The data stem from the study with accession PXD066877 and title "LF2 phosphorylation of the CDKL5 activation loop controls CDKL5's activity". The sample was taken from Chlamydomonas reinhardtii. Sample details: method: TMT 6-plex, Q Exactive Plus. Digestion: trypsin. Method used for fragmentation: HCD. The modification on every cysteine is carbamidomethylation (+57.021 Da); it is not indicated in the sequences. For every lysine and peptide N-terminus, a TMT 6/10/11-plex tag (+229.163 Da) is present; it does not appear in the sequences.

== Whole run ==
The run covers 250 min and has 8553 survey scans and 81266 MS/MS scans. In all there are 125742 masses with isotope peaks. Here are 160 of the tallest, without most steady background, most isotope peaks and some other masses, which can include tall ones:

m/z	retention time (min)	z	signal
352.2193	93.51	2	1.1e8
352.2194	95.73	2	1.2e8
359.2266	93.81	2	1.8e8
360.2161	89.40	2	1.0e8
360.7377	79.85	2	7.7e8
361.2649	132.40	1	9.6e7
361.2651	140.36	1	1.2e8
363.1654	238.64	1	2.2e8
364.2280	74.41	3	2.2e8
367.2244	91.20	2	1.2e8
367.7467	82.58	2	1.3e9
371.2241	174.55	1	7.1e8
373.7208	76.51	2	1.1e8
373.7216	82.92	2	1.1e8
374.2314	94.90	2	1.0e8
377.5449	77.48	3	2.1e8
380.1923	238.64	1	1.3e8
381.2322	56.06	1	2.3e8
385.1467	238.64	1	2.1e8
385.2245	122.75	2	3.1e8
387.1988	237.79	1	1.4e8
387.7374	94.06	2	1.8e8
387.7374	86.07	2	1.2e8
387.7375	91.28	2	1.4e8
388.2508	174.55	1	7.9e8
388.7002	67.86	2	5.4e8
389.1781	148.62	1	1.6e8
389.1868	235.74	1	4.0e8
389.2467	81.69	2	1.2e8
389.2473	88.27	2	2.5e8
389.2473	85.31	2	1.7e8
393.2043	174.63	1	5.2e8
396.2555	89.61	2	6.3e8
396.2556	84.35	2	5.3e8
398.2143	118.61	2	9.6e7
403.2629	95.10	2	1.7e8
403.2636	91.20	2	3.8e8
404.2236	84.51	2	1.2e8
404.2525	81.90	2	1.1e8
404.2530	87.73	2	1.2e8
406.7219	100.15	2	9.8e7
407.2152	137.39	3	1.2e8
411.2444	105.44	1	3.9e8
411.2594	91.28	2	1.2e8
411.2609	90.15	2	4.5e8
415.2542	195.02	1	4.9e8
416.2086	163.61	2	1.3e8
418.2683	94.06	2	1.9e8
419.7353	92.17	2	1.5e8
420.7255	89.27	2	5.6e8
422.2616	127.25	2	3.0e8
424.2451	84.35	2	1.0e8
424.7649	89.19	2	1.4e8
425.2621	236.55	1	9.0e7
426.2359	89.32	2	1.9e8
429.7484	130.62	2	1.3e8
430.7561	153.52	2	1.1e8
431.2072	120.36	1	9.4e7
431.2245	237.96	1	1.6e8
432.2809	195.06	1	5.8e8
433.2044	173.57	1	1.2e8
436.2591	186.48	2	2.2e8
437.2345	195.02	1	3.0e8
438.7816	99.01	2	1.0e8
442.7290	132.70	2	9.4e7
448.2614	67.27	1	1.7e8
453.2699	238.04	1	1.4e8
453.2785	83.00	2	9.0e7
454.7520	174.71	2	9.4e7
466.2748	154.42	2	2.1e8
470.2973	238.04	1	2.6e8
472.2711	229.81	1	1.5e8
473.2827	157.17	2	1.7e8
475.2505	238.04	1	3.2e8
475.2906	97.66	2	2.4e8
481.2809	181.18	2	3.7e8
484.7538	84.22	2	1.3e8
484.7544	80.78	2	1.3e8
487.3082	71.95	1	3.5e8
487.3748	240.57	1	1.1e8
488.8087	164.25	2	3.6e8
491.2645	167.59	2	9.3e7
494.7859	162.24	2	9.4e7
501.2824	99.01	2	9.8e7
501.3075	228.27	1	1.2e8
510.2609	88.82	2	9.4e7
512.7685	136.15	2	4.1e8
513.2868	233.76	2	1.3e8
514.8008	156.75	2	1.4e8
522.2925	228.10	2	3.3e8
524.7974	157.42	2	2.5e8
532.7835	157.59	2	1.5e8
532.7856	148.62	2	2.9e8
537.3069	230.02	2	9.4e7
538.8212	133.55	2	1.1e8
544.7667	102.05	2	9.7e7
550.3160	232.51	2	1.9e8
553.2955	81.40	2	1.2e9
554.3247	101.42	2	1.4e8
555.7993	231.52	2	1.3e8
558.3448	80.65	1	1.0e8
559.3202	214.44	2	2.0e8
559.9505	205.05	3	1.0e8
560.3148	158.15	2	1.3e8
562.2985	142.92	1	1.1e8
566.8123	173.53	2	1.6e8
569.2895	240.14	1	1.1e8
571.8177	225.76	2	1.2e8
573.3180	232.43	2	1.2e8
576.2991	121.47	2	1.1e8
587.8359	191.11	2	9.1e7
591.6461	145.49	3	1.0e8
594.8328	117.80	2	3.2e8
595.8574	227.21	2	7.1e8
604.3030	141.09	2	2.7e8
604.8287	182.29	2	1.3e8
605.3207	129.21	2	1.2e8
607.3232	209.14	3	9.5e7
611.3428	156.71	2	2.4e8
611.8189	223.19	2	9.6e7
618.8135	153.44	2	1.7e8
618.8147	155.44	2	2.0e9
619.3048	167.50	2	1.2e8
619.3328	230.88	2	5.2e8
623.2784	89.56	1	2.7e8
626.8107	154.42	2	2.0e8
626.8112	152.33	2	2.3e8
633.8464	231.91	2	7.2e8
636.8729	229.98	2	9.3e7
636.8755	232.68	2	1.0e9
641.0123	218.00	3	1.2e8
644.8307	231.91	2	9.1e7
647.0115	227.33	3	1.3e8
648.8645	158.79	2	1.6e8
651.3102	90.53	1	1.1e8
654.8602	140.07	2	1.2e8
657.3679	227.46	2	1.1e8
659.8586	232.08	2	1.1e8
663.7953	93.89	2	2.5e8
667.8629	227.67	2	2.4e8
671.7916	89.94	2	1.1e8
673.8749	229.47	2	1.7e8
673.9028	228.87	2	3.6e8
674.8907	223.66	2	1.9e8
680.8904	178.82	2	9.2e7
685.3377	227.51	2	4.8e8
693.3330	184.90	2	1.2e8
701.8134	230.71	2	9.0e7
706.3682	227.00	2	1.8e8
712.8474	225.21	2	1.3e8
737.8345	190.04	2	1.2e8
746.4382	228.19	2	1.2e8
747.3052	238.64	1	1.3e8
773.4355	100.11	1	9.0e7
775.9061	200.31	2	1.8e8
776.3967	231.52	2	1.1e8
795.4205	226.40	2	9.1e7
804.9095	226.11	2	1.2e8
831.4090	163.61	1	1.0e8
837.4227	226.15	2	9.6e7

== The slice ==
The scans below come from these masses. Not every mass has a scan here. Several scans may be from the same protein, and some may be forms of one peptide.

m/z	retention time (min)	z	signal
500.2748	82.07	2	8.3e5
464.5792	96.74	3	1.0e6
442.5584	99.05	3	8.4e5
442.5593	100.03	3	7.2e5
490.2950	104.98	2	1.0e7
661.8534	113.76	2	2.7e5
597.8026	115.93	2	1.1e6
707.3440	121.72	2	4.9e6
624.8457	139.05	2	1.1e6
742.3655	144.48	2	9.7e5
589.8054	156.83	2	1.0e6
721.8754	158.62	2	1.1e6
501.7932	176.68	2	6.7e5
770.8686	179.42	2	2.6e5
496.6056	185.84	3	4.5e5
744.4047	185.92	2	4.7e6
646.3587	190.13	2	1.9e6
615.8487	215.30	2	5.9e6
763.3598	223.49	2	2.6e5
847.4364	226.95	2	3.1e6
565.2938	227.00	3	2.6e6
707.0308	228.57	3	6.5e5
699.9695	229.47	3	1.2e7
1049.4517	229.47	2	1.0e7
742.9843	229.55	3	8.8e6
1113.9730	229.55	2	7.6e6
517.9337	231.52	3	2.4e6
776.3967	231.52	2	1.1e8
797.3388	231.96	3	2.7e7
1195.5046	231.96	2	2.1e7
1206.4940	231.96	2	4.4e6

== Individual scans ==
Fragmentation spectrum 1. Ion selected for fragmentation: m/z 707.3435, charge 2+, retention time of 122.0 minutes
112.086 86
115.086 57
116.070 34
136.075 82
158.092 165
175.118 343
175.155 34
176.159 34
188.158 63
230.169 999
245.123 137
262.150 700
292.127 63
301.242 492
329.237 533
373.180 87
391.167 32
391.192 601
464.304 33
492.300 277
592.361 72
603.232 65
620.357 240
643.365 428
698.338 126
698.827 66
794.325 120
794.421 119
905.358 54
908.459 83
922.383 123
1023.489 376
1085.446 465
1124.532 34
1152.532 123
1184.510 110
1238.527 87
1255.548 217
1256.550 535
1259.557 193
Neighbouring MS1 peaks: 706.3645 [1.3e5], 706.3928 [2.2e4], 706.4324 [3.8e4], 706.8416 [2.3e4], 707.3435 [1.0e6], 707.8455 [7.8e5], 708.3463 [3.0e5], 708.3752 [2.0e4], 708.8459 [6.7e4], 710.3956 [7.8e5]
Fragment matches: imm. R-NH3 = 112.086, imm. Y = 136.075, y1-NH3 = 158.092, y1 = 175.118, cleaved tag = 230.169, y2-NH3 = 245.123, y2 = 262.150, int. YQ = 292.127, a1 = 301.242, b1 = 329.237, y3-H2O = 373.180, y3 = 391.192, a2 = 464.304, b2 = 492.300, a3 = 592.361, y5-NH3 = 603.232, b3 = 620.357, parent-H2O²⁺ = 698.338, parent-NH3²⁺ = 698.827, y7 = 794.325, b5 = 794.421, y8-NH3 = 905.358, b6 = 908.459, y8 = 922.383, b7 = 1023.489, y9 = 1085.446, a8 = 1124.532, b8 = 1152.532
Best match: VYQSSNDESR
Confidence: 99%

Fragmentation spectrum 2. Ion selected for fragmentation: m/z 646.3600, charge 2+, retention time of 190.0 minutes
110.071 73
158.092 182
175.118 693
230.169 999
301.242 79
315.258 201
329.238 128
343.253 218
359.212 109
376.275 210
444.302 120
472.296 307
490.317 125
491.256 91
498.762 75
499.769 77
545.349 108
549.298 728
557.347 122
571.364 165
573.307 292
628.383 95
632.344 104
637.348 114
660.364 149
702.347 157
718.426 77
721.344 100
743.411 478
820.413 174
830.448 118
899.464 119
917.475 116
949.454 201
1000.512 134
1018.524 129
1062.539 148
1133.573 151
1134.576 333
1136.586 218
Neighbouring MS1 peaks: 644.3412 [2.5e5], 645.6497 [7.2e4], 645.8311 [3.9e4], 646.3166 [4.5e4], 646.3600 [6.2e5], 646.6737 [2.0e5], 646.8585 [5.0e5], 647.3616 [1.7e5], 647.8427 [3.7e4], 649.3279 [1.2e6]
Fragment matches: y1-NH3 = 158.092, y1 = 175.118, cleaved tag = 230.169, a1 = 315.258, b1 = 343.253, a2 = 444.302, b2 = 472.296, y5 = 549.298, b3 = 571.364, b4 = 628.383, parent-H2O²⁺ = 637.348, y7 = 721.344, b5 = 743.411, y8 = 820.413, b6 = 830.448, b7-H2O = 899.464, b7 = 917.475, y9 = 949.454, b8-H2O = 1000.512, b8 = 1018.524
Best match: LEVGDSSTVR
Confidence: 90%

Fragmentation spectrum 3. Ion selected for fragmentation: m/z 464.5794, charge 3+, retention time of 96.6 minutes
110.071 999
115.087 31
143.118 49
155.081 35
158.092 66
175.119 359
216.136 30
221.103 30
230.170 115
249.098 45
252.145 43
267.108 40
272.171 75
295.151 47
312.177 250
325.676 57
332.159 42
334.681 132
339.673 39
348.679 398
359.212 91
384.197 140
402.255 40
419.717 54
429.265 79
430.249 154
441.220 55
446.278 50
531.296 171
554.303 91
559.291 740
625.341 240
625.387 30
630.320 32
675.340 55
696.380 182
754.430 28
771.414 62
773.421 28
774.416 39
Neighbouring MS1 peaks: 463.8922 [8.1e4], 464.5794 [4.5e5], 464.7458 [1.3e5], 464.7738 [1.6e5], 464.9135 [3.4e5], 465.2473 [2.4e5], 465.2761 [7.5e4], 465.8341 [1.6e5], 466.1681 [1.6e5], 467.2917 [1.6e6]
Fragment matches: imm. H = 110.071, y1-NH3 = 158.092, y1 = 175.119, cleaved tag = 230.170, int. EH-H2O = 249.098, int. EH = 267.108, y2-NH3 = 295.151, y2 = 312.177, b4-H2O²⁺ = 339.673, b4²⁺ = 348.679, b1 = 359.212, b5²⁺ = 384.197, a2 = 402.255, b6²⁺ = 419.717, b2 = 430.249, y3 = 441.220, a3 = 531.296, y4 = 554.303, b3 = 559.291, y5 = 625.341, y6 = 696.380
Best match: EAEHAALEHR
Confidence: 99%

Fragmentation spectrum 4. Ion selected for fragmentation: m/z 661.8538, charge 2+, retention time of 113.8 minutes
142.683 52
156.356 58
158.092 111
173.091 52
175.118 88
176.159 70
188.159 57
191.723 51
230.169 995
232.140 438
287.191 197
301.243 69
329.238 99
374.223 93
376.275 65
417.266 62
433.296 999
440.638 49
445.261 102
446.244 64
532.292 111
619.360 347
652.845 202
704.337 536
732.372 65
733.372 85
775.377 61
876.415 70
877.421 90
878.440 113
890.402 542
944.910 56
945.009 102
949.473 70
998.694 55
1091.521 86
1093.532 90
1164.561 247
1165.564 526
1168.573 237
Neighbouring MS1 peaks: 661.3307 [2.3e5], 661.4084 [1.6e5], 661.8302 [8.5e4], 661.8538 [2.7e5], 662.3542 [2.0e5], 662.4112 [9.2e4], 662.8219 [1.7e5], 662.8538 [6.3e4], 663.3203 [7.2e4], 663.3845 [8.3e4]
Fragment matches: cleaved tag = 230.169, b1 = 287.191, b2 = 374.223, y1 = 376.275, a3 = 417.266, y2 = 433.296, b3 = 445.261, b4 = 532.292, y4 = 619.360, parent-H2O²⁺ = 652.845, b6 = 704.337, b7 = 775.377, y7 = 878.440, b8 = 890.402, y8 = 949.473
Best match: GSASGDADGK
Confidence: 99%

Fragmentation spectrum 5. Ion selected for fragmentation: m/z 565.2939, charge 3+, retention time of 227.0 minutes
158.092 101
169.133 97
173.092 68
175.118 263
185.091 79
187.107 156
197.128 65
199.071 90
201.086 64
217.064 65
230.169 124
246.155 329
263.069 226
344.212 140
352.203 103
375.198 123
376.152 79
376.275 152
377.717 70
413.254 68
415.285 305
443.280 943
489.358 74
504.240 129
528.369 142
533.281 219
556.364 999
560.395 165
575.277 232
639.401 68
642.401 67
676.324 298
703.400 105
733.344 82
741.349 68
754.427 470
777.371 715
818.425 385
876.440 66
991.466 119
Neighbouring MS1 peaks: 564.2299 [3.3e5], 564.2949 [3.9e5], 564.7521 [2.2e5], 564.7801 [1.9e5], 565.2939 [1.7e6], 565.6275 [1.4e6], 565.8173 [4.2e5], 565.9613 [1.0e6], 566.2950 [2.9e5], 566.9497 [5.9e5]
Fragment matches: y1-NH3 = 158.092, int. TA = 173.092, y1 = 175.118, int. AE = 201.086, cleaved tag = 230.169, y2 = 246.155, int. M[Oxidation]D = 263.069, b2 = 344.212, y3 = 375.198, int. IM[Oxidation]D = 376.152, a3 = 415.285, b3 = 443.280, y4 = 504.240, a4 = 528.369, b4 = 556.364, y5 = 575.277, b5-CH4SO = 639.401, y6 = 676.324, b5 = 703.400, b6-CH4SO = 754.427, y7 = 777.371, b6 = 818.425, y8 = 876.440, y9 = 991.466
Best match: GGVIM[Oxidation]DVTTAEEAR
Confidence: 99%

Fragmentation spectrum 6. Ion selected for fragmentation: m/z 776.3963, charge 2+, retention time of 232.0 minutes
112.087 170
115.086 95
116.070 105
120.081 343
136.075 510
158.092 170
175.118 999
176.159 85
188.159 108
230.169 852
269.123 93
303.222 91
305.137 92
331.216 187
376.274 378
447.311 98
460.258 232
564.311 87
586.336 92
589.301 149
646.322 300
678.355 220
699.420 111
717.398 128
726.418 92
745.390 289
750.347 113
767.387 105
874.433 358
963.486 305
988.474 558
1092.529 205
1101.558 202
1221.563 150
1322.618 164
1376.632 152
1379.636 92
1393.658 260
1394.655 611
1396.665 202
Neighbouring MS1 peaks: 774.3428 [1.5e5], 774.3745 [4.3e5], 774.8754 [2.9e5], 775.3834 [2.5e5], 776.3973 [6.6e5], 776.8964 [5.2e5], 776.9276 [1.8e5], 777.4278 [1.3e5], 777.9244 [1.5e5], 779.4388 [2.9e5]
Fragment matches: imm. R-NH3 = 112.087, imm. F = 120.081, y1-NH3 = 158.092, y1 = 175.118, cleaved tag = 230.169, a1 = 303.222, b1 = 331.216, b2 = 460.258, y4 = 564.311, b3 = 589.301, b4 = 646.322, y5 = 678.355, a5 = 717.398, b5 = 745.390, parent-H2O²⁺ = 767.387, b6 = 874.433, y8 = 963.486, b7 = 988.474, y9 = 1092.529, b8 = 1101.558, y10 = 1221.563
Best match: TEEGVENLFER
Confidence: 99%

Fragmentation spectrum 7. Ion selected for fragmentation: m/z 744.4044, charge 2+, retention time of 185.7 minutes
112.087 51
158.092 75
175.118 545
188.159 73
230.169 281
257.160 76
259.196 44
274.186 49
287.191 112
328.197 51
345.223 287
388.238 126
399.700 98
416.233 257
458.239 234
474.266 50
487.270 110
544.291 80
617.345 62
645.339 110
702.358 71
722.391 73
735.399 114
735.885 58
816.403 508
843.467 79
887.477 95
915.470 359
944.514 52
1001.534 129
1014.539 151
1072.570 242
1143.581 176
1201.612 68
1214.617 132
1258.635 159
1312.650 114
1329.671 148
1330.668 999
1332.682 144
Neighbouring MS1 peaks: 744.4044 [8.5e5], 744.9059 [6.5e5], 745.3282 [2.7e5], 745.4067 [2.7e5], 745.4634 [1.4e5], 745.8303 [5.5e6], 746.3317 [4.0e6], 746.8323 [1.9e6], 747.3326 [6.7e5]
Fragment matches: imm. R-NH3 = 112.087, y1-NH3 = 158.092, y1 = 175.118, cleaved tag = 230.169, y2-NH3 = 257.160, a1 = 259.196, y2 = 274.186, b1 = 287.191, y3-NH3 = 328.197, y3 = 345.223, a2 = 388.238, b2 = 416.233, y4 = 474.266, b3 = 487.270, b4 = 544.291, a5 = 617.345, b5 = 645.339, b6 = 702.358, parent-H2O²⁺ = 735.399, parent-NH3²⁺ = 735.885, b7 = 816.403, y8 = 843.467, a8 = 887.477, b8 = 915.470, y9 = 944.514, y10 = 1001.534, b9 = 1014.539, y11 = 1072.570, b10 = 1143.581, y12 = 1201.612, b11 = 1214.617
Best match: GEAGTGNVVEAVR
Confidence: 99%

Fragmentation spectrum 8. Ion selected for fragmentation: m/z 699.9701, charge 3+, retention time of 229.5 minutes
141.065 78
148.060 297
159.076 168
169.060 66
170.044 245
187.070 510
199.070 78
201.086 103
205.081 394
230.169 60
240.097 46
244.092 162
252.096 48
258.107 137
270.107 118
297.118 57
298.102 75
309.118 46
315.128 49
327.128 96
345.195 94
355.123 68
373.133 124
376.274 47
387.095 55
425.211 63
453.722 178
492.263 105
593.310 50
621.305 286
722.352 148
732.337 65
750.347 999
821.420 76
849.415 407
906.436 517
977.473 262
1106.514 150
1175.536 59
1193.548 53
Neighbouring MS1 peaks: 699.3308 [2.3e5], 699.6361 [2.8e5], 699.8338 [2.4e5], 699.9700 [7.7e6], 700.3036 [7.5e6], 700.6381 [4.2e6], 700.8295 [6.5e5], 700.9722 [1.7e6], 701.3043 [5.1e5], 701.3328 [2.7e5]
Fragment matches: int. SA-H2O = 141.065, y1 = 148.060, int. SA = 159.076, y2-H2O = 187.070, int. AE = 201.086, y2 = 205.081, cleaved tag = 230.169, int. GAE-H2O = 240.097, int. GEG = 244.092, int. GAE = 258.107, int. EGAG = 315.128, b1 = 345.195, y4-H2O = 373.133, b2 = 492.263, a3 = 593.310, b3 = 621.305, a4 = 722.352, b4-H2O = 732.337, b4 = 750.347, a5 = 821.420, b5 = 849.415, b6 = 906.436, b7 = 977.473, b8 = 1106.514, b9-H2O = 1175.536, b9 = 1193.548
Best match: DFEEVGAESAEGAGEGEGE
Confidence: 99%

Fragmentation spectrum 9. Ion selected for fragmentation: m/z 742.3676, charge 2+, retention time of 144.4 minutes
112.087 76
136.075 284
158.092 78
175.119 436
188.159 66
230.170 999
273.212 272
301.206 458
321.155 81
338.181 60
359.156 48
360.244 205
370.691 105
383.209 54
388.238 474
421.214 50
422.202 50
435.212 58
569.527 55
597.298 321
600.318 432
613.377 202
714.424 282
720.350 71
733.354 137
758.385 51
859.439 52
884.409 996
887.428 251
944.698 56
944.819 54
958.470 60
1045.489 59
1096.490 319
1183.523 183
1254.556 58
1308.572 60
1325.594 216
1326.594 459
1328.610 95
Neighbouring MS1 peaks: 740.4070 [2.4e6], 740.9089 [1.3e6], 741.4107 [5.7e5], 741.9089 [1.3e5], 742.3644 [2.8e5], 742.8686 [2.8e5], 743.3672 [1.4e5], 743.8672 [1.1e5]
Fragment matches: imm. R-NH3 = 112.087, imm. Y = 136.075, y1-NH3 = 158.092, y1 = 175.119, cleaved tag = 230.170, a1 = 273.212, b1 = 301.206, y2-NH3 = 321.155, y2 = 338.181, int. GTEA = 359.156, a2 = 360.244, b2 = 388.238, y3-H2O = 421.214, y3-NH3 = 422.202, y5 = 597.298, b4 = 600.318, parent-H2O²⁺ = 733.354, b6 = 758.385, a7 = 859.439, y8 = 884.409, b7 = 887.428, b8 = 958.470, b9 = 1045.489, y10 = 1096.490, y11 = 1183.523
Best match: ASPDGTEASTYR
Confidence: 99%

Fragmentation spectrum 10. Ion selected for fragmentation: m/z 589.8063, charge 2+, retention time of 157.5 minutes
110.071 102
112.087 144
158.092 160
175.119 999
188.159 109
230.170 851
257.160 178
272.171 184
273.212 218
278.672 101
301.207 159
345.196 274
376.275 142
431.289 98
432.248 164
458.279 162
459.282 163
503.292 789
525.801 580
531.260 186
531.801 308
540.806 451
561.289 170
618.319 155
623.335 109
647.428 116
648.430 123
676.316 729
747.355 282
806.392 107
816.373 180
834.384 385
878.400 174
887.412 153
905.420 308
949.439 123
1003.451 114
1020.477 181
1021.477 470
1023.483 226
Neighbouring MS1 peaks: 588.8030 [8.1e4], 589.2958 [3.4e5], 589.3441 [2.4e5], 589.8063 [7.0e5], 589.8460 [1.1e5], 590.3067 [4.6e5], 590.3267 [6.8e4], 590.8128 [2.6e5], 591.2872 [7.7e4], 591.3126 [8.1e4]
Fragment matches: imm. R-NH3 = 112.087, y1-NH3 = 158.092, y1 = 175.119, cleaved tag = 230.170, y2-NH3 = 257.160, a1 = 273.212, b1 = 301.207, b2 = 432.248, y5 = 503.292, b3 = 561.289, y6 = 618.319, b4 = 676.316, b5 = 747.355, a6 = 806.392, b6-H2O = 816.373, b6 = 834.384, y8 = 878.400, b7-H2O = 887.412, b7 = 905.420
Best match: AMEDASAVR
Confidence: 99%

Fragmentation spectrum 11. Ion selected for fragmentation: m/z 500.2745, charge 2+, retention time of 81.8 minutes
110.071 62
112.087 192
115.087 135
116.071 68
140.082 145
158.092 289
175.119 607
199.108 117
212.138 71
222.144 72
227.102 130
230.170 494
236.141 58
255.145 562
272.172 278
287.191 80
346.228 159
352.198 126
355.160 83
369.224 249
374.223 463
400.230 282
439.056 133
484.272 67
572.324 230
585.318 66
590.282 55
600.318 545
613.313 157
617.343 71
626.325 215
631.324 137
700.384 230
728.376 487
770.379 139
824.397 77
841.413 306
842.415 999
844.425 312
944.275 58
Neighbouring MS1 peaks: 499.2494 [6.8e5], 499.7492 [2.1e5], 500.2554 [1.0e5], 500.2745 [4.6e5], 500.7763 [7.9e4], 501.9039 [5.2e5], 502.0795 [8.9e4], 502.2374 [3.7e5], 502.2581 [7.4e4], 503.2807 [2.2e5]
Fragment matches: imm. R-NH3 = 112.087, y1-NH3 = 158.092, y1 = 175.119, int. PE-CO = 199.108, int. PE = 227.102, cleaved tag = 230.170, y2-NH3 = 255.145, y2 = 272.172, b1 = 287.191, a2 = 346.228, int. PEQ = 355.160, b2 = 374.223, y3 = 400.230, a4 = 572.324, b4 = 600.318, y5 = 626.325, a5 = 700.384, b5 = 728.376
Best match: GSPEQPR
Confidence: 98%

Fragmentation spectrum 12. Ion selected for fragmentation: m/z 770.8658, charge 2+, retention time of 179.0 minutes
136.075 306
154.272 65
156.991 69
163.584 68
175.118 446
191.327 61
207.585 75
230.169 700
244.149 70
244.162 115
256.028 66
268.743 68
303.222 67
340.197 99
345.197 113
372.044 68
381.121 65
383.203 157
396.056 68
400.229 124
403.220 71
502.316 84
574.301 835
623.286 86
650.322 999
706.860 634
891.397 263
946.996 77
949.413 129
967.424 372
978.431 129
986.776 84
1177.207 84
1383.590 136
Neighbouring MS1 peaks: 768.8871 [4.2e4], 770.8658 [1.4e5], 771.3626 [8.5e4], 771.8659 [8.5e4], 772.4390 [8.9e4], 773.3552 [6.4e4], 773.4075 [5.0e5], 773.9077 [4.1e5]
Fragment matches: imm. Y = 136.075, y1 = 175.118, cleaved tag = 230.169, a1 = 303.222, y4-NH3 = 383.203, y4 = 400.229, b3 = 574.301, y6 = 650.322, b5 = 891.397, y8-H2O = 949.413, y8 = 967.424, b6 = 978.431
Best match: TQDW[Oxidation]DSYPAGR
Confidence: 75%
Other possibilities: something unlisted 25%

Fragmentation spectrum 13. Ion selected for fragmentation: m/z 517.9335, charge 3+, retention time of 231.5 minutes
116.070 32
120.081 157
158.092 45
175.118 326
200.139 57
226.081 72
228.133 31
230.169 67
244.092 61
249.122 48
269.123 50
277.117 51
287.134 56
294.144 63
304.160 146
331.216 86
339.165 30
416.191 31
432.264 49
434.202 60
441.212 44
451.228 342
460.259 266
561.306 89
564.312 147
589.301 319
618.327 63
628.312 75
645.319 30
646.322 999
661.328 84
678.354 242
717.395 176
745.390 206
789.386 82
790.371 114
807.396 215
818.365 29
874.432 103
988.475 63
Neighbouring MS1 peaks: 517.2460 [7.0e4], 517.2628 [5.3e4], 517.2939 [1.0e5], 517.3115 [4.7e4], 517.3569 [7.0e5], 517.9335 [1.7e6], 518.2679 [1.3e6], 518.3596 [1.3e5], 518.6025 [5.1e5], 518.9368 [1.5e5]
Same neutral mass as scan 6, at another charge and at about the same time. Recurring here: that scan's b3, b4, b5, b6, b7, y1, y4 and y5.
Fragment matches: imm. F = 120.081, y1-NH3 = 158.092, y1 = 175.118, int. NL-CO = 200.139, int. EN-H2O = 226.081, int. NL = 228.133, cleaved tag = 230.169, int. EN = 244.092, int. FE-CO = 249.122, int. FE = 277.117, y2-NH3 = 287.134, y2 = 304.160, b1 = 331.216, a2 = 432.264, y3-NH3 = 434.202, y3 = 451.228, b2 = 460.259, a3 = 561.306, y4 = 564.312, b3 = 589.301, a4 = 618.327, b4-H2O = 628.312, b4 = 646.322, y5-NH3 = 661.328, y5 = 678.354, a5 = 717.395, b5 = 745.390, y6-H2O = 789.386, y6-NH3 = 790.371, y6 = 807.396, b6 = 874.432, b7 = 988.475
Best match: TEEGVENLFER
Confidence: 99%

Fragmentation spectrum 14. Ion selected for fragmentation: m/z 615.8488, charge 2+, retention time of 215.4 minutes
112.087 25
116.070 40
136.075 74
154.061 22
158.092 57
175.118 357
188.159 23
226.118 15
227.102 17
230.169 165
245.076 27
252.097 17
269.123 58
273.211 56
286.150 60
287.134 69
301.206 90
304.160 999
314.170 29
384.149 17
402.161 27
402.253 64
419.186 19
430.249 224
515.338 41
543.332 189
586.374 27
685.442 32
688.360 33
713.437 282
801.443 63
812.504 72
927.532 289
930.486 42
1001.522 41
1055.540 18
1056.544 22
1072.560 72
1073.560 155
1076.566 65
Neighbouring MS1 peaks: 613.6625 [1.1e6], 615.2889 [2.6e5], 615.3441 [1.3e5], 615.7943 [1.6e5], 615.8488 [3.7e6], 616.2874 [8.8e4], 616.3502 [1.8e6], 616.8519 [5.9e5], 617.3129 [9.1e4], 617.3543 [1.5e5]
Fragment matches: imm. R-NH3 = 112.087, y1-NH3 = 158.092, y1 = 175.118, cleaved tag = 230.169, int. DE = 245.076, a1 = 273.211, y2-H2O = 286.150, y2-NH3 = 287.134, b1 = 301.206, y2 = 304.160, int. ELA = 314.170, y3-NH3 = 402.161, a2 = 402.253, y3 = 419.186, b2 = 430.249, a3 = 515.338, b3 = 543.332, a5 = 685.442, y6 = 688.360, b5 = 713.437, y7 = 801.443, b6 = 812.504, b7 = 927.532, y8 = 930.486
Best match: AELAVVDER
Confidence: 99%

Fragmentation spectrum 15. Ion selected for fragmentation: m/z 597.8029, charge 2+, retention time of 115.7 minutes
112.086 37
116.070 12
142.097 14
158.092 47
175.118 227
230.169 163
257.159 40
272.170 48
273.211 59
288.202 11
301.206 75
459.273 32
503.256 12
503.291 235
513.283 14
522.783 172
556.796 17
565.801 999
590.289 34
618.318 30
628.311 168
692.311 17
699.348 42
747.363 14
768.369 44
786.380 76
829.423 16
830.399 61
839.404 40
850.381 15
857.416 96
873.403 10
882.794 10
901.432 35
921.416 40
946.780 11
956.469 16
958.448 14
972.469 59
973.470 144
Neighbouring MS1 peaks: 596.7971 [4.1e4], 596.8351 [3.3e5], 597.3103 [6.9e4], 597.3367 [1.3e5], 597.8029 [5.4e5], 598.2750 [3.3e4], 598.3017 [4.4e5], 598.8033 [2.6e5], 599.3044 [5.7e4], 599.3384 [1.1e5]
Against scan 10, the neutral mass is about 15.99 Da heavier. Shared peaks include that scan's b1, y1, y5 and y6. Shifted by that mass: that scan's b4 to 692.311, b6 to 850.381, b7 to 921.416.
Fragment matches: imm. R-NH3 = 112.086, y1-NH3 = 158.092, y1 = 175.118, cleaved tag = 230.169, y2-NH3 = 257.159, a1 = 273.211, b1 = 301.206, y5 = 503.291, b3-CH4SO = 513.283, parent-CH4SO²⁺ = 565.801, y6 = 618.318, b4-CH4SO = 628.311, b4 = 692.311, b5-CH4SO = 699.348, y7 = 747.363, b6-CH4SO = 786.380, y8-CH4SO = 830.399, b6 = 850.381, b7-CH4SO = 857.416, b7 = 921.416
Best match: AM[Oxidation]EDASAVR
Confidence: 99%

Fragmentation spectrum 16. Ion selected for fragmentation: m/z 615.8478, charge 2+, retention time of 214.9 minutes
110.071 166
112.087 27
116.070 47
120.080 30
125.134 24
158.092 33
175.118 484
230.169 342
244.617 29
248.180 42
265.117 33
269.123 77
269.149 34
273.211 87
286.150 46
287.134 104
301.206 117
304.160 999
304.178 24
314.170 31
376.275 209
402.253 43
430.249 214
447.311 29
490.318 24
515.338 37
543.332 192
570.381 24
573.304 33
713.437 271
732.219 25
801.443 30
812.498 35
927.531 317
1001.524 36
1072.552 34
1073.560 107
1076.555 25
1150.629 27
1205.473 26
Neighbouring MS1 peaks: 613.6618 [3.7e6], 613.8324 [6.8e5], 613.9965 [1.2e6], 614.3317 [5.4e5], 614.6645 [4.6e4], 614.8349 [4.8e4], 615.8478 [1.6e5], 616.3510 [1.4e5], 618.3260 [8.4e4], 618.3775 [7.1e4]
Same precursor as scan 14. Recurring here: scan 14's b2, b3, b5, b6, b7, y1, y2 and y7.
Fragment matches: imm. R-NH3 = 112.087, y1-NH3 = 158.092, y1 = 175.118, cleaved tag = 230.169, a1 = 273.211, y2-H2O = 286.150, y2-NH3 = 287.134, b1 = 301.206, y2 = 304.160, int. ELA = 314.170, a2 = 402.253, b2 = 430.249, a3 = 515.338, b3 = 543.332, b5 = 713.437, y7 = 801.443, b6 = 812.498, b7 = 927.531
Best match: AELAVVDER
Confidence: 99%

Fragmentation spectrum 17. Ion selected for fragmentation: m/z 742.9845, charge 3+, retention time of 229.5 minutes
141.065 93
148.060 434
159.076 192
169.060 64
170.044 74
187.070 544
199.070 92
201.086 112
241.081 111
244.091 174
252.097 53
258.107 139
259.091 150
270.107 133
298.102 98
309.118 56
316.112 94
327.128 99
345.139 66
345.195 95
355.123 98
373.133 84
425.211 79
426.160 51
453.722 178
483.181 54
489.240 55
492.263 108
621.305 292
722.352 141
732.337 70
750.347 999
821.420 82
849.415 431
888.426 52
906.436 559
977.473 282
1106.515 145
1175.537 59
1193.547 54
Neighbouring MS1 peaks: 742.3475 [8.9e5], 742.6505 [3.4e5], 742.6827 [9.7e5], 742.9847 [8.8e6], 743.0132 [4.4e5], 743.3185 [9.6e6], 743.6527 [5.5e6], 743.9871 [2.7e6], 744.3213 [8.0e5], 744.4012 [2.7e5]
Against scan 8, this peptide measures about 129.04 Da heavier. The peaks in common include that scan's b3, b4, b5, b6, b7, b8, b9 and y1.
Fragment matches: int. SA-H2O = 141.065, y1 = 148.060, int. SA = 159.076, int. EG-H2O = 169.060, int. EG = 187.070, int. AE = 201.086, int. GEG = 244.091, int. GAE = 258.107, y2-H2O = 259.091, y3-H2O = 316.112, int. GAES = 345.139, b1 = 345.195, int. GEGE = 373.133, b2 = 492.263, b3 = 621.305, a4 = 722.352, b4-H2O = 732.337, b4 = 750.347, a5 = 821.420, b5 = 849.415, b6-H2O = 888.426, b6 = 906.436, b7 = 977.473, b8 = 1106.515, b9-H2O = 1175.537, b9 = 1193.547
Best match: DFEEVGAESAEGAGEGEGEE
Confidence: 99%

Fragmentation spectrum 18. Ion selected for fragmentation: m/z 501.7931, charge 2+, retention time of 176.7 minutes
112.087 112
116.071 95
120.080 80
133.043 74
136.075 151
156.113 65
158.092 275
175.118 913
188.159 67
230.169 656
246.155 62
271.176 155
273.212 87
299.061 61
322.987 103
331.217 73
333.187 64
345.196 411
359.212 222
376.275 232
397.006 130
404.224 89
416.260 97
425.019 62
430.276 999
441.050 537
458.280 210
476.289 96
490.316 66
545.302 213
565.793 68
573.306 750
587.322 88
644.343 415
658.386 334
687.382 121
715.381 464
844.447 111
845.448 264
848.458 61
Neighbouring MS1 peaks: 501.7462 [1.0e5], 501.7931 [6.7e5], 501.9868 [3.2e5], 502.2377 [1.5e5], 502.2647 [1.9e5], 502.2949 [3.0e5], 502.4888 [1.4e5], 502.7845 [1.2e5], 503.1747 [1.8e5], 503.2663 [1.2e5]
Fragment matches: imm. R-NH3 = 112.087, y1-NH3 = 158.092, y1 = 175.118, cleaved tag = 230.169, y2-NH3 = 271.176, b1 = 345.196, b2 = 458.280, y5 = 545.302, b4 = 644.343, y6 = 658.386, a5 = 687.382, b5 = 715.381
Best match: DLGEALR
Confidence: 75%
Other possibilities: something unlisted 25%

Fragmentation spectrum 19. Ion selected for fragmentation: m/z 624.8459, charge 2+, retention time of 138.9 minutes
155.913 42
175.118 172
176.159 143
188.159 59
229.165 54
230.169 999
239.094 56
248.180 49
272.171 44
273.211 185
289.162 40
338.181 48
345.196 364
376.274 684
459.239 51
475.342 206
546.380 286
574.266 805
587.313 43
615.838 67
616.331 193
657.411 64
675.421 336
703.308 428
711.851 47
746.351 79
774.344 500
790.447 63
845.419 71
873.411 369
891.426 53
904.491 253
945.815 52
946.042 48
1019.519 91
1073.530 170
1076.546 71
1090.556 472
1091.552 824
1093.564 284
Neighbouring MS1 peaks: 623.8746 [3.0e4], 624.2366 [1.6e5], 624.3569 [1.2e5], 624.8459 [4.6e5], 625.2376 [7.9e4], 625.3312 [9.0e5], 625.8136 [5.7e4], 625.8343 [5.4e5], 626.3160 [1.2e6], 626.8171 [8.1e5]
Fragment matches: cleaved tag = 230.169, b1 = 345.196, y1 = 376.274, b2 = 459.239, y2 = 475.342, y3 = 546.380, b3 = 574.266, parent-H2O²⁺ = 615.838, parent-NH3²⁺ = 616.331, y4-H2O = 657.411, y4 = 675.421, b4 = 703.308, a5 = 746.351, b5 = 774.344, y5 = 790.447, a6 = 845.419, b6 = 873.411, y6 = 904.491
Best match: DNDEAVK
Confidence: 99%

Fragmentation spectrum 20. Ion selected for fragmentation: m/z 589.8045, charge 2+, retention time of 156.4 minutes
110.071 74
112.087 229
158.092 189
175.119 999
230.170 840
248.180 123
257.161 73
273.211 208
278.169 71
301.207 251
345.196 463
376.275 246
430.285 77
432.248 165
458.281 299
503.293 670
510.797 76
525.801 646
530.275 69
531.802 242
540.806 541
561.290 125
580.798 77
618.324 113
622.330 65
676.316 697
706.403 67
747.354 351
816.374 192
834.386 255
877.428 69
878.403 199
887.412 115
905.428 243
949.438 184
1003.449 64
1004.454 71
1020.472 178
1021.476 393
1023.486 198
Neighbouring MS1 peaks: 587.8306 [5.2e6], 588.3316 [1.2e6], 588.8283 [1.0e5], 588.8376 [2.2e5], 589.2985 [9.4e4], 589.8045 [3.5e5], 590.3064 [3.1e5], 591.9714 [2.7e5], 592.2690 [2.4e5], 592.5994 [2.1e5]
The same precursor as scan 10. The peaks in common include that scan's b4, b5, b6, b7, y1, y5, y6 and y8.
Fragment matches: imm. R-NH3 = 112.087, y1-NH3 = 158.092, y1 = 175.119, cleaved tag = 230.170, y2-NH3 = 257.161, a1 = 273.211, b1 = 301.207, b2 = 432.248, y5 = 503.293, b3 = 561.290, parent-H2O²⁺ = 580.798, y6 = 618.324, b4 = 676.316, b5 = 747.354, b6-H2O = 816.374, b6 = 834.386, a7 = 877.428, y8 = 878.403, b7-H2O = 887.412, b7 = 905.428
Best match: AMEDASAVR
Confidence: 99%

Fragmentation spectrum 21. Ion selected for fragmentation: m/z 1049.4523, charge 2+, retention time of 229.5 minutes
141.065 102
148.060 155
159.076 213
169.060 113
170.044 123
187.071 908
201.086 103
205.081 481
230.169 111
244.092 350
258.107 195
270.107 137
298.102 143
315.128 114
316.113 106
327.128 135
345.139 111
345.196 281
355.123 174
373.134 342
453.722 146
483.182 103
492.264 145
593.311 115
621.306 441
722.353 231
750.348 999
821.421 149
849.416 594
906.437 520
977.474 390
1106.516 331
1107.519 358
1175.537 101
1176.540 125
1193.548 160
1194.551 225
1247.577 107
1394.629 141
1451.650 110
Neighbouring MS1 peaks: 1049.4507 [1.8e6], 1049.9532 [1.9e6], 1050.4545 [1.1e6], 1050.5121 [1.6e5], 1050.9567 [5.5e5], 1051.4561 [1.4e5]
Same neutral mass as scan 8, at another charge and at about the same time. The peaks in common include scan 8's b4, b5, b6, b7, b8, b9, y1 and y2.
Fragment matches: int. SA-H2O = 141.065, y1 = 148.060, int. SA = 159.076, y2-H2O = 187.071, int. AE = 201.086, y2 = 205.081, cleaved tag = 230.169, int. GEG = 244.092, int. GAE = 258.107, int. EGAG = 315.128, y3-H2O = 316.113, int. GAES = 345.139, b1 = 345.196, y4-H2O = 373.134, b2 = 492.264, a3 = 593.311, b3 = 621.306, a4 = 722.353, b4 = 750.348, a5 = 821.421, b5 = 849.416, b6 = 906.437, b7 = 977.474, b8 = 1106.516, b8 13C = 1107.519, b9-H2O = 1175.537, b9-H2O 13C = 1176.540, b9 = 1193.548, b9 13C = 1194.551
Best match: DFEEVGAESAEGAGEGEGE
Confidence: 99%

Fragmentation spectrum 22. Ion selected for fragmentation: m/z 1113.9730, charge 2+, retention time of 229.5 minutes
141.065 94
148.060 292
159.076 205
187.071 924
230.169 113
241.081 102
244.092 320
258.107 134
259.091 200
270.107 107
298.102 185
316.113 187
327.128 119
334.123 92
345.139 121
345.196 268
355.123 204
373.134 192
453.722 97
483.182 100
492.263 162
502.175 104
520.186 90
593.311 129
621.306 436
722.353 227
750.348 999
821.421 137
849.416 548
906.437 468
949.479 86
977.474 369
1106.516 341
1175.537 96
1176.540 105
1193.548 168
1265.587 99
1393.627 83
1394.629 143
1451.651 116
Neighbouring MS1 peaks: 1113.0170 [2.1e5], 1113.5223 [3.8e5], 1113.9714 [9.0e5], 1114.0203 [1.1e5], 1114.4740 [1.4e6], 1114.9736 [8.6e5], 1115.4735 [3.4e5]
Same neutral mass as scan 17, in a different charge state and at about the same time. The peaks in common include that scan's b3, b4, b5, b6, b7, b8, b9 and y1.
Fragment matches: int. SA-H2O = 141.065, y1 = 148.060, int. SA = 159.076, int. EG = 187.071, cleaved tag = 230.169, int. GEG = 244.092, int. GAE = 258.107, y2-H2O = 259.091, y3-H2O = 316.113, y3 = 334.123, int. GAES = 345.139, b1 = 345.196, int. GEGE = 373.134, b2 = 492.263, y5-H2O = 502.175, y5 = 520.186, a3 = 593.311, b3 = 621.306, a4 = 722.353, b4 = 750.348, a5 = 821.421, b5 = 849.416, b6 = 906.437, a7 = 949.479, b7 = 977.474, b8 = 1106.516, b9-H2O = 1175.537, b9-H2O 13C = 1176.540, b9 = 1193.548, b11 = 1393.627
Best match: DFEEVGAESAEGAGEGEGEE
Confidence: 99%

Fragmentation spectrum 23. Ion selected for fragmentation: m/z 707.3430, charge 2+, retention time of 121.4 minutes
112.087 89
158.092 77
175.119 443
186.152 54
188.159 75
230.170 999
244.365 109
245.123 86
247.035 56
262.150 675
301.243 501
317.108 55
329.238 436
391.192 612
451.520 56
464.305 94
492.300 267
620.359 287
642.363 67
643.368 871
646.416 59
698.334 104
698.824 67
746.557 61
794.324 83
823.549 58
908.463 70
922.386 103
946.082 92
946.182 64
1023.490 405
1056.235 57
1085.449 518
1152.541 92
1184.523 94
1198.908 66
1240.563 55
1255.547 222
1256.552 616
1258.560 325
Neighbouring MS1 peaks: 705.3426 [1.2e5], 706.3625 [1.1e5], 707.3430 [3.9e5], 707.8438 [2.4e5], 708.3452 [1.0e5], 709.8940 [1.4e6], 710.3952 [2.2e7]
Same precursor as scan 1. Recurring here: scan 1's b7, b8, y1, y2, y3, y7, y8 and y9.
Fragment matches: imm. R-NH3 = 112.087, y1-NH3 = 158.092, y1 = 175.119, cleaved tag = 230.170, y2-NH3 = 245.123, y2 = 262.150, a1 = 301.243, int. SND = 317.108, b1 = 329.238, y3 = 391.192, a2 = 464.305, b2 = 492.300, b3 = 620.359, parent-H2O²⁺ = 698.334, parent-NH3²⁺ = 698.824, y7 = 794.324, b6 = 908.463, y8 = 922.386, b7 = 1023.490, y9 = 1085.449, b8 = 1152.541
Best match: VYQSSNDESR
Confidence: 99%

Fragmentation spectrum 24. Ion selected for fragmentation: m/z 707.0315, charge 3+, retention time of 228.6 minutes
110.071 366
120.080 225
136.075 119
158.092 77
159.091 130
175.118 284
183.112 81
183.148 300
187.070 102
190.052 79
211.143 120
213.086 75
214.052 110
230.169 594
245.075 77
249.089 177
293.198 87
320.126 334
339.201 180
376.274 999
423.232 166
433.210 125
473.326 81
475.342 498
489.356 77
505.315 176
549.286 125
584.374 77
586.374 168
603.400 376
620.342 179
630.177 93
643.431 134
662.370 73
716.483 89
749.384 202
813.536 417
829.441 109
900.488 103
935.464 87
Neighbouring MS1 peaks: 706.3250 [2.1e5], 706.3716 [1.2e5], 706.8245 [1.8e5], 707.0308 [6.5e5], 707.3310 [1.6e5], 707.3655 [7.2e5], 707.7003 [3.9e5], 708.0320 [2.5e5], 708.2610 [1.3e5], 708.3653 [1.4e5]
Fragment matches: none
Best match: no peptide assigned

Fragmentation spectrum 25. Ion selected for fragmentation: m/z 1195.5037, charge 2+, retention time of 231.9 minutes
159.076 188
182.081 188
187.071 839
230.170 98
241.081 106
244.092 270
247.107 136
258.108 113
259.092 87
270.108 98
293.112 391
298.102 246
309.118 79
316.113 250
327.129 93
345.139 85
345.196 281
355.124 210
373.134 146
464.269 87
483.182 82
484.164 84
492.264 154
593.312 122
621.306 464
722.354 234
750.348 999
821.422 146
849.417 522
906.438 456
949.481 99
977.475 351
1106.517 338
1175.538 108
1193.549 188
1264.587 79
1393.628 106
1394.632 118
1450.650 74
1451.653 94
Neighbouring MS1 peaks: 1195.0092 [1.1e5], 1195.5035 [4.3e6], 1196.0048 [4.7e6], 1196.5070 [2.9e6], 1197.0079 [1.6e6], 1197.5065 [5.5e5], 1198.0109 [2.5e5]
Compared with scan 17, this peptide measures about 163.06 Da heavier. Recurring here: scan 17's b2, b3, b4, b5, b6, b7, b8 and b9.
Fragment matches: int. SA = 159.076, y1 = 182.081, int. EG = 187.071, cleaved tag = 230.170, int. EE-H2O = 241.081, int. GEG = 244.092, int. GAE = 258.108, int. EE = 259.092, y2-H2O = 293.112, int. EGE-H2O = 298.102, int. EGE = 316.113, int. GAES = 345.139, b1 = 345.196, int. GEGE = 373.134, a2 = 464.269, b2 = 492.264, a3 = 593.312, b3 = 621.306, a4 = 722.354, b4 = 750.348, a5 = 821.422, b5 = 849.417, b6 = 906.438, a7 = 949.481, b7 = 977.475, b8 = 1106.517, b9-H2O = 1175.538, b9 = 1193.549, b10 = 1264.587, b11 = 1393.628, b11 13C = 1394.632, b12 = 1450.650, b12 13C = 1451.653
Best match: DFEEVGAESAEGAGEGEGEEY
Confidence: 99%

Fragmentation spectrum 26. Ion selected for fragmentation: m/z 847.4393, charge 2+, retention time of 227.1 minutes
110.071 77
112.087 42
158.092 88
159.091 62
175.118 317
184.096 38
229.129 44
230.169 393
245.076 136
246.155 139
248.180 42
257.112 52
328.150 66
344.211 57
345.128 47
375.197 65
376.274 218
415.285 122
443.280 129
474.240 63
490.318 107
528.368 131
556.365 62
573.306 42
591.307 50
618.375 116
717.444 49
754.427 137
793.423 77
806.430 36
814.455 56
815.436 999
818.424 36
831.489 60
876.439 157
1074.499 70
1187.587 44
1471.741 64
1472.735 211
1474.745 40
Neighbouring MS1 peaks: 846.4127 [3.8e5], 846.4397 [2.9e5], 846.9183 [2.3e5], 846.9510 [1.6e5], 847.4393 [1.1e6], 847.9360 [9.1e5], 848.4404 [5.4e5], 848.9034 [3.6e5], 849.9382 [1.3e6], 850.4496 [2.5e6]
The same neutral mass as scan 5, in a different charge state and at about the same time. Recurring here: that scan's b2, b3, b4, b6, y1, y2, y3 and y8.
Fragment matches: imm. R-NH3 = 112.087, y1-NH3 = 158.092, y1 = 175.118, y2-NH3 = 229.129, cleaved tag = 230.169, y2 = 246.155, b2 = 344.211, y3 = 375.197, a3 = 415.285, b3 = 443.280, a4 = 528.368, b4 = 556.365, b6-CH4SO = 754.427, parent-CH4SO²⁺ = 815.436, b6 = 818.424, y8 = 876.439, y10-CH4SO = 1074.499, y11-CH4SO = 1187.587
Best match: GGVIM[Oxidation]DVTTAEEAR
Confidence: 99%

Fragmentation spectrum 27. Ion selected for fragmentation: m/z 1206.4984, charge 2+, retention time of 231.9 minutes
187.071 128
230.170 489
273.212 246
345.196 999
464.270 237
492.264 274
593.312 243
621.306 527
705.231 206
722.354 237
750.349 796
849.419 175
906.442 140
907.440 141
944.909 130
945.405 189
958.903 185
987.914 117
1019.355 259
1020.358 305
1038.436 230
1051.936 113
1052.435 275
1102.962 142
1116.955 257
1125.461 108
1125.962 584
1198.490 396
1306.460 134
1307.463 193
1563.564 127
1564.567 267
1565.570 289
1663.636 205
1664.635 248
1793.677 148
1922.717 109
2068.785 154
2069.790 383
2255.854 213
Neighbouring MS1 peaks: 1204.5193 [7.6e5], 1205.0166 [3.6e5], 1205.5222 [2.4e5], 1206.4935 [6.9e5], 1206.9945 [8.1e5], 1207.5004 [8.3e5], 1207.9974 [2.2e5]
Fragment matches: cleaved tag = 230.170, b1 = 345.196, a2 = 464.270, b2 = 492.264, a3 = 593.312, b3 = 621.306, y6 = 705.231, a4 = 722.354, b4 = 750.349, b5 = 849.419, b6 = 906.442, b6 13C = 907.440, y10 = 1019.355, y10 13C = 1020.358, y13 = 1306.460, y13 13C = 1307.463, y16 = 1563.564
Best match: DFEEVGAESAEGAGEGEGEEY with a sodium ion in place of a proton (+21.982 Da) (unlocalised)
Confidence: 40%
Other possibilities: something unlisted 60%

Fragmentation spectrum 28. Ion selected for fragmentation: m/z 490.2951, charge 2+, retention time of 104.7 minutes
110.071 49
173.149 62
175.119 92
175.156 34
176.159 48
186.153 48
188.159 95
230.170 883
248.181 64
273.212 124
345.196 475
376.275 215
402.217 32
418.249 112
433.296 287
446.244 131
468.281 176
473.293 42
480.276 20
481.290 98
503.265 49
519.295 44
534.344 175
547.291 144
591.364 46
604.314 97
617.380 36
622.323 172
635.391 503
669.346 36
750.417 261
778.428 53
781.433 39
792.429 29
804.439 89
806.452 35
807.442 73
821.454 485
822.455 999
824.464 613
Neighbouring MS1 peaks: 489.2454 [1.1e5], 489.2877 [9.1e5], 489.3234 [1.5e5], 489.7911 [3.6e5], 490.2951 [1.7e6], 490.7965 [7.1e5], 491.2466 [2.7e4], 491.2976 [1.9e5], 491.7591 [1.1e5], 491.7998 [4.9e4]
Fragment matches: none
Best match: no peptide assigned

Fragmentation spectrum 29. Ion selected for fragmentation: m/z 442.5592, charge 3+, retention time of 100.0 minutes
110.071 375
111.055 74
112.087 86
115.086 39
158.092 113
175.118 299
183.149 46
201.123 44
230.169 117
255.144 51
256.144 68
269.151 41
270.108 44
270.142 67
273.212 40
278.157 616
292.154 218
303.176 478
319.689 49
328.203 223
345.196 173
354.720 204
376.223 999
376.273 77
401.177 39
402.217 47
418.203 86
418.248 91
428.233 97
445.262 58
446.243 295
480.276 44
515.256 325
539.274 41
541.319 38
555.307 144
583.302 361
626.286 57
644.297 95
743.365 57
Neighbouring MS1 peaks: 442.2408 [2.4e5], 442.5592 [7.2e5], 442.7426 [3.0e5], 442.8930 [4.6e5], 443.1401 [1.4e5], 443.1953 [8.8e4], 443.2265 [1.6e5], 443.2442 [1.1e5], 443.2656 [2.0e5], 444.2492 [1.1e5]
Fragment matches: imm. H = 110.071, imm. R-NH3 = 112.087, y1-NH3 = 158.092, y1 = 175.118, cleaved tag = 230.169, int. PDG = 270.108, b3²⁺ = 292.154, y3 = 303.176, b1 = 345.196, y4-NH3 = 401.177, y4 = 418.203, a2 = 418.248, b2-H2O = 428.233, b2 = 446.243, y5 = 515.256, a3 = 555.307, b3 = 583.302, y6-H2O = 626.286, y6 = 644.297, y7 = 743.365
Best match: DTHVEPDGAR
Confidence: 99%

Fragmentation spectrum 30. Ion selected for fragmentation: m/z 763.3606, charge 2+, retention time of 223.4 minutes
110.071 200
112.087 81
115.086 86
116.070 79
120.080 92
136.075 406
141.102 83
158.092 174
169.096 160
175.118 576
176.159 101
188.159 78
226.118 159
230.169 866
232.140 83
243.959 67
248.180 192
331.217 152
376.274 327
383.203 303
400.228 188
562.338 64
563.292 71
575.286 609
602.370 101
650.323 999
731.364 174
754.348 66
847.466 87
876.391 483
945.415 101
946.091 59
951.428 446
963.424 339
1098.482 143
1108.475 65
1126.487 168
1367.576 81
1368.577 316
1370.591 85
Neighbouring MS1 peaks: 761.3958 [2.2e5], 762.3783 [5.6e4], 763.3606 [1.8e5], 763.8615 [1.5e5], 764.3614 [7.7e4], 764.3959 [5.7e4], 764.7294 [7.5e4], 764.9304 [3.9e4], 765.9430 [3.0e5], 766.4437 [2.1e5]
Fragment matches: imm. R-NH3 = 112.087, imm. Y = 136.075, int. PA-CO = 141.102, y1-NH3 = 158.092, int. PA = 169.096, y1 = 175.118, int. PAG = 226.118, cleaved tag = 230.169, y2 = 232.140, b1 = 331.217, y4-NH3 = 383.203, y4 = 400.228, y5 = 563.292, b3 = 575.286, y6 = 650.323, parent-H2O²⁺ = 754.348, b5 = 876.391, b6-H2O = 945.415, y8 = 951.428, b6 = 963.424, b7-H2O = 1108.475, b7 = 1126.487
Best match: TQ[Deamidated]DWDSYPAGR
Confidence: 98%

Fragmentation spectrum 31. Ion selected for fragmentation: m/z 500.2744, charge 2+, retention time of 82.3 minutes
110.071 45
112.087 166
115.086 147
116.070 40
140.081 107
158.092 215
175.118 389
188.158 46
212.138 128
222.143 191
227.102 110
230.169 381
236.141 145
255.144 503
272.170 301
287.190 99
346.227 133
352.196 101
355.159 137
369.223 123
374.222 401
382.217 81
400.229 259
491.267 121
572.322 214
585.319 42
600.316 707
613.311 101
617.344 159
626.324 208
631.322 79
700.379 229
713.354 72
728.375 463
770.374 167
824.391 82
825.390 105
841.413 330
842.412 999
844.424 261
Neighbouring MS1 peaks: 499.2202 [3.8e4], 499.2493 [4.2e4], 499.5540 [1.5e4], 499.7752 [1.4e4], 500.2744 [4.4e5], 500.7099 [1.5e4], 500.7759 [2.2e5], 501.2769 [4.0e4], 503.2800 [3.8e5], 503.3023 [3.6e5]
Same precursor as scan 11. Shared peaks include scan 11's b1, b2, b4, b5, y1, y2, y3 and y5.
Fragment matches: imm. R-NH3 = 112.087, y1-NH3 = 158.092, y1 = 175.118, int. PE = 227.102, cleaved tag = 230.169, y2-NH3 = 255.144, y2 = 272.170, b1 = 287.190, a2 = 346.227, int. PEQ = 355.159, b2 = 374.222, y3-H2O = 382.217, y3 = 400.229, parent-H2O²⁺ = 491.267, a4 = 572.322, b4 = 600.316, y5 = 626.324, a5 = 700.379, y6 = 713.354, b5 = 728.375
Best match: GSPEQPR
Confidence: 98%

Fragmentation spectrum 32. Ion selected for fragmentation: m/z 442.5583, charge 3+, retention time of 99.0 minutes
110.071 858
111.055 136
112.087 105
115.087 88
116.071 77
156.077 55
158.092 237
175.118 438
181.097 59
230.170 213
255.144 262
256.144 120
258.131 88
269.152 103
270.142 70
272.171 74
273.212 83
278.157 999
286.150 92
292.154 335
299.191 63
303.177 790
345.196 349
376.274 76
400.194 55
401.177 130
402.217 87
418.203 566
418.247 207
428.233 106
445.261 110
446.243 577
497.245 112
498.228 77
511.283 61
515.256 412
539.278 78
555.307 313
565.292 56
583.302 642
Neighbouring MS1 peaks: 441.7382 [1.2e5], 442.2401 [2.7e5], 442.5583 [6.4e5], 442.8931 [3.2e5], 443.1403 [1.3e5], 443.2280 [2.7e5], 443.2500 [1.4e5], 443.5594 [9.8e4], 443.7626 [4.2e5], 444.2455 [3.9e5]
Same precursor as scan 29. Shared peaks include scan 29's b1, b2, b3, b3²⁺, y1, y3, y4 and y5.
Fragment matches: imm. H = 110.071, imm. R-NH3 = 112.087, y1-NH3 = 158.092, y1 = 175.118, cleaved tag = 230.170, y5²⁺ = 258.131, y3-NH3 = 286.150, b3²⁺ = 292.154, y3 = 303.177, b1 = 345.196, y4-H2O = 400.194, y4-NH3 = 401.177, y4 = 418.203, a2 = 418.247, b2-H2O = 428.233, b2 = 446.243, y5-H2O = 497.245, y5-NH3 = 498.228, y5 = 515.256, a3 = 555.307, b3-H2O = 565.292, b3 = 583.302
Best match: DTHVEPDGAR
Confidence: 99%

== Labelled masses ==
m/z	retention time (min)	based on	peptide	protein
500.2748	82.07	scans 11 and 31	GSPEQPR	Thioredoxin domain-containing protein (A0A2K3DV02)
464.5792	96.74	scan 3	EAEHAALEHR	MYND-type domain-containing protein (A0A2K3E0Z5)
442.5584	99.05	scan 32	DTHVEPDGAR	Serine aminopeptidase S33 domain-containing protein (A0A2K3DE38)
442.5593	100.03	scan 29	DTHVEPDGAR	Serine aminopeptidase S33 domain-containing protein (A0A2K3DE38)
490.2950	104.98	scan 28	unlabelled	-
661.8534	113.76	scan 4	GSASGDADGK	MYND-type domain-containing protein (A0A2K3E0Z5)
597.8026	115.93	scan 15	AM[Oxidation]EDASAVR	Translin-associated factor X-interacting protein 1 N-terminal domain-containing protein (A0A2K3DAK4)
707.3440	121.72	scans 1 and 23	VYQSSNDESR	Translin-associated factor X-interacting protein 1 N-terminal domain-containing protein (A0A2K3DAK4)
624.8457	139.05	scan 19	DNDEAVK	methylenetetrahydrofolate reductase (NADH) (A0A2K3DA10)
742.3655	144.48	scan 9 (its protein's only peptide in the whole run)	ASPDGTEASTYR	ApaG domain-containing protein (A0A2K3E540) (rests on one peptide)
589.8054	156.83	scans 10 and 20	AMEDASAVR	Translin-associated factor X-interacting protein 1 N-terminal domain-containing protein (A0A2K3DAK4)
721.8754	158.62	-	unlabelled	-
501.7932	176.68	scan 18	DLGEALR (uncertain)	pyridoxal 5'-phosphate synthase (glutamine hydrolyzing) (A0A2K3CWZ6), if the peptide is right
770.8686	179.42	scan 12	TQDW[Oxidation]DSYPAGR (uncertain)	methylenetetrahydrofolate reductase (NADH) (A0A2K3DA10), if the peptide is right
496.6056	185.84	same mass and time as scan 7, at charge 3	GEAGTGNVVEAVR	pyridoxal 5'-phosphate synthase (glutamine hydrolyzing) (A0A2K3CWZ6)
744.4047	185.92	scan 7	GEAGTGNVVEAVR	pyridoxal 5'-phosphate synthase (glutamine hydrolyzing) (A0A2K3CWZ6)
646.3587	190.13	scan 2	LEVGDSSTVR	Serine aminopeptidase S33 domain-containing protein (A0A2K3DE38)
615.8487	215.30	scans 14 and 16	AELAVVDER	Translin-associated factor X-interacting protein 1 N-terminal domain-containing protein (A0A2K3DAK4)
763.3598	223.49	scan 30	TQ[Deamidated]DWDSYPAGR	methylenetetrahydrofolate reductase (NADH) (A0A2K3DA10)
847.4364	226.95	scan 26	GGVIM[Oxidation]DVTTAEEAR	pyridoxal 5'-phosphate synthase (glutamine hydrolyzing) (A0A2K3CWZ6)
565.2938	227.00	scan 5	GGVIM[Oxidation]DVTTAEEAR	pyridoxal 5'-phosphate synthase (glutamine hydrolyzing) (A0A2K3CWZ6)
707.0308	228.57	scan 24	unlabelled	-
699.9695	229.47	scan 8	DFEEVGAESAEGAGEGEGE	TUBA2 (or a close relative)
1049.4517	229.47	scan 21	DFEEVGAESAEGAGEGEGE	TUBA2 (or a close relative)
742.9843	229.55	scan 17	DFEEVGAESAEGAGEGEGEE	TUBA2 (or a close relative)
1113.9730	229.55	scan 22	DFEEVGAESAEGAGEGEGEE	TUBA2 (or a close relative)
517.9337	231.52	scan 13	TEEGVENLFER	methylenetetrahydrofolate reductase (NADH) (A0A2K3DA10)
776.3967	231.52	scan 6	TEEGVENLFER	methylenetetrahydrofolate reductase (NADH) (A0A2K3DA10)
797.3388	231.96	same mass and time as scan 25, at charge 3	DFEEVGAESAEGAGEGEGEEY	TUBA2 (or a close relative)
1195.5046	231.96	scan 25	DFEEVGAESAEGAGEGEGEEY	TUBA2 (or a close relative)
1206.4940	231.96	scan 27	DFEEVGAESAEGAGEGEGEEY plus a sodium ion in place of a proton (+21.982 Da), site not determined (only a guess)	TUBA2 (or a close relative), if the peptide is right

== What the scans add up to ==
- Scans 1, 10, 14, 15, 16, 20 and 23: 3 peptides of Translin-associated factor X-interacting protein 1 N-terminal domain-containing protein (CHLRE_10g441900v5, A0A2K3DAK4). These scans cover residues 52-61, 178-186 and 198-206 of its 264 residues.
- Scans 2, 29 and 32: 2 peptides of Serine aminopeptidase S33 domain-containing protein (CHLRE_09g390541v5, A0A2K3DE38). These scans cover residues 212-221 and 339-348 of its 636 residues.
- Scans 3 and 4: 2 peptides of MYND-type domain-containing protein (CHLRE_02g087000v5, A0A2K3E0Z5). These scans cover residues 1196-1205 and 1469-1478 of its 2242 residues.
- Scans 5, 7 and 26: 2 peptides of pyridoxal 5'-phosphate synthase (glutamine hydrolyzing) (CHLRE_15g643550v5, A0A2K3CWZ6). These scans cover residues 22-35 and 153-165 of its 296 residues. Scan 18 may belong here too.
- Scans 6, 13, 19 and 30: 3 peptides of methylenetetrahydrofolate reductase (NADH) (CHLRE_10g433600v5, A0A2K3DA10). These scans cover residues 27-37, 254-260 and 345-355 of its 600 residues. Scan 12 may belong here too.
- Scans 8, 17, 21, 22 and 25: 3 peptides of Tubulin alpha-2 chain (TUBA2, P09205). These scans cover residues 431-451 of its 451 residues. Each could also come from a close relative. Scan 27 may belong here too.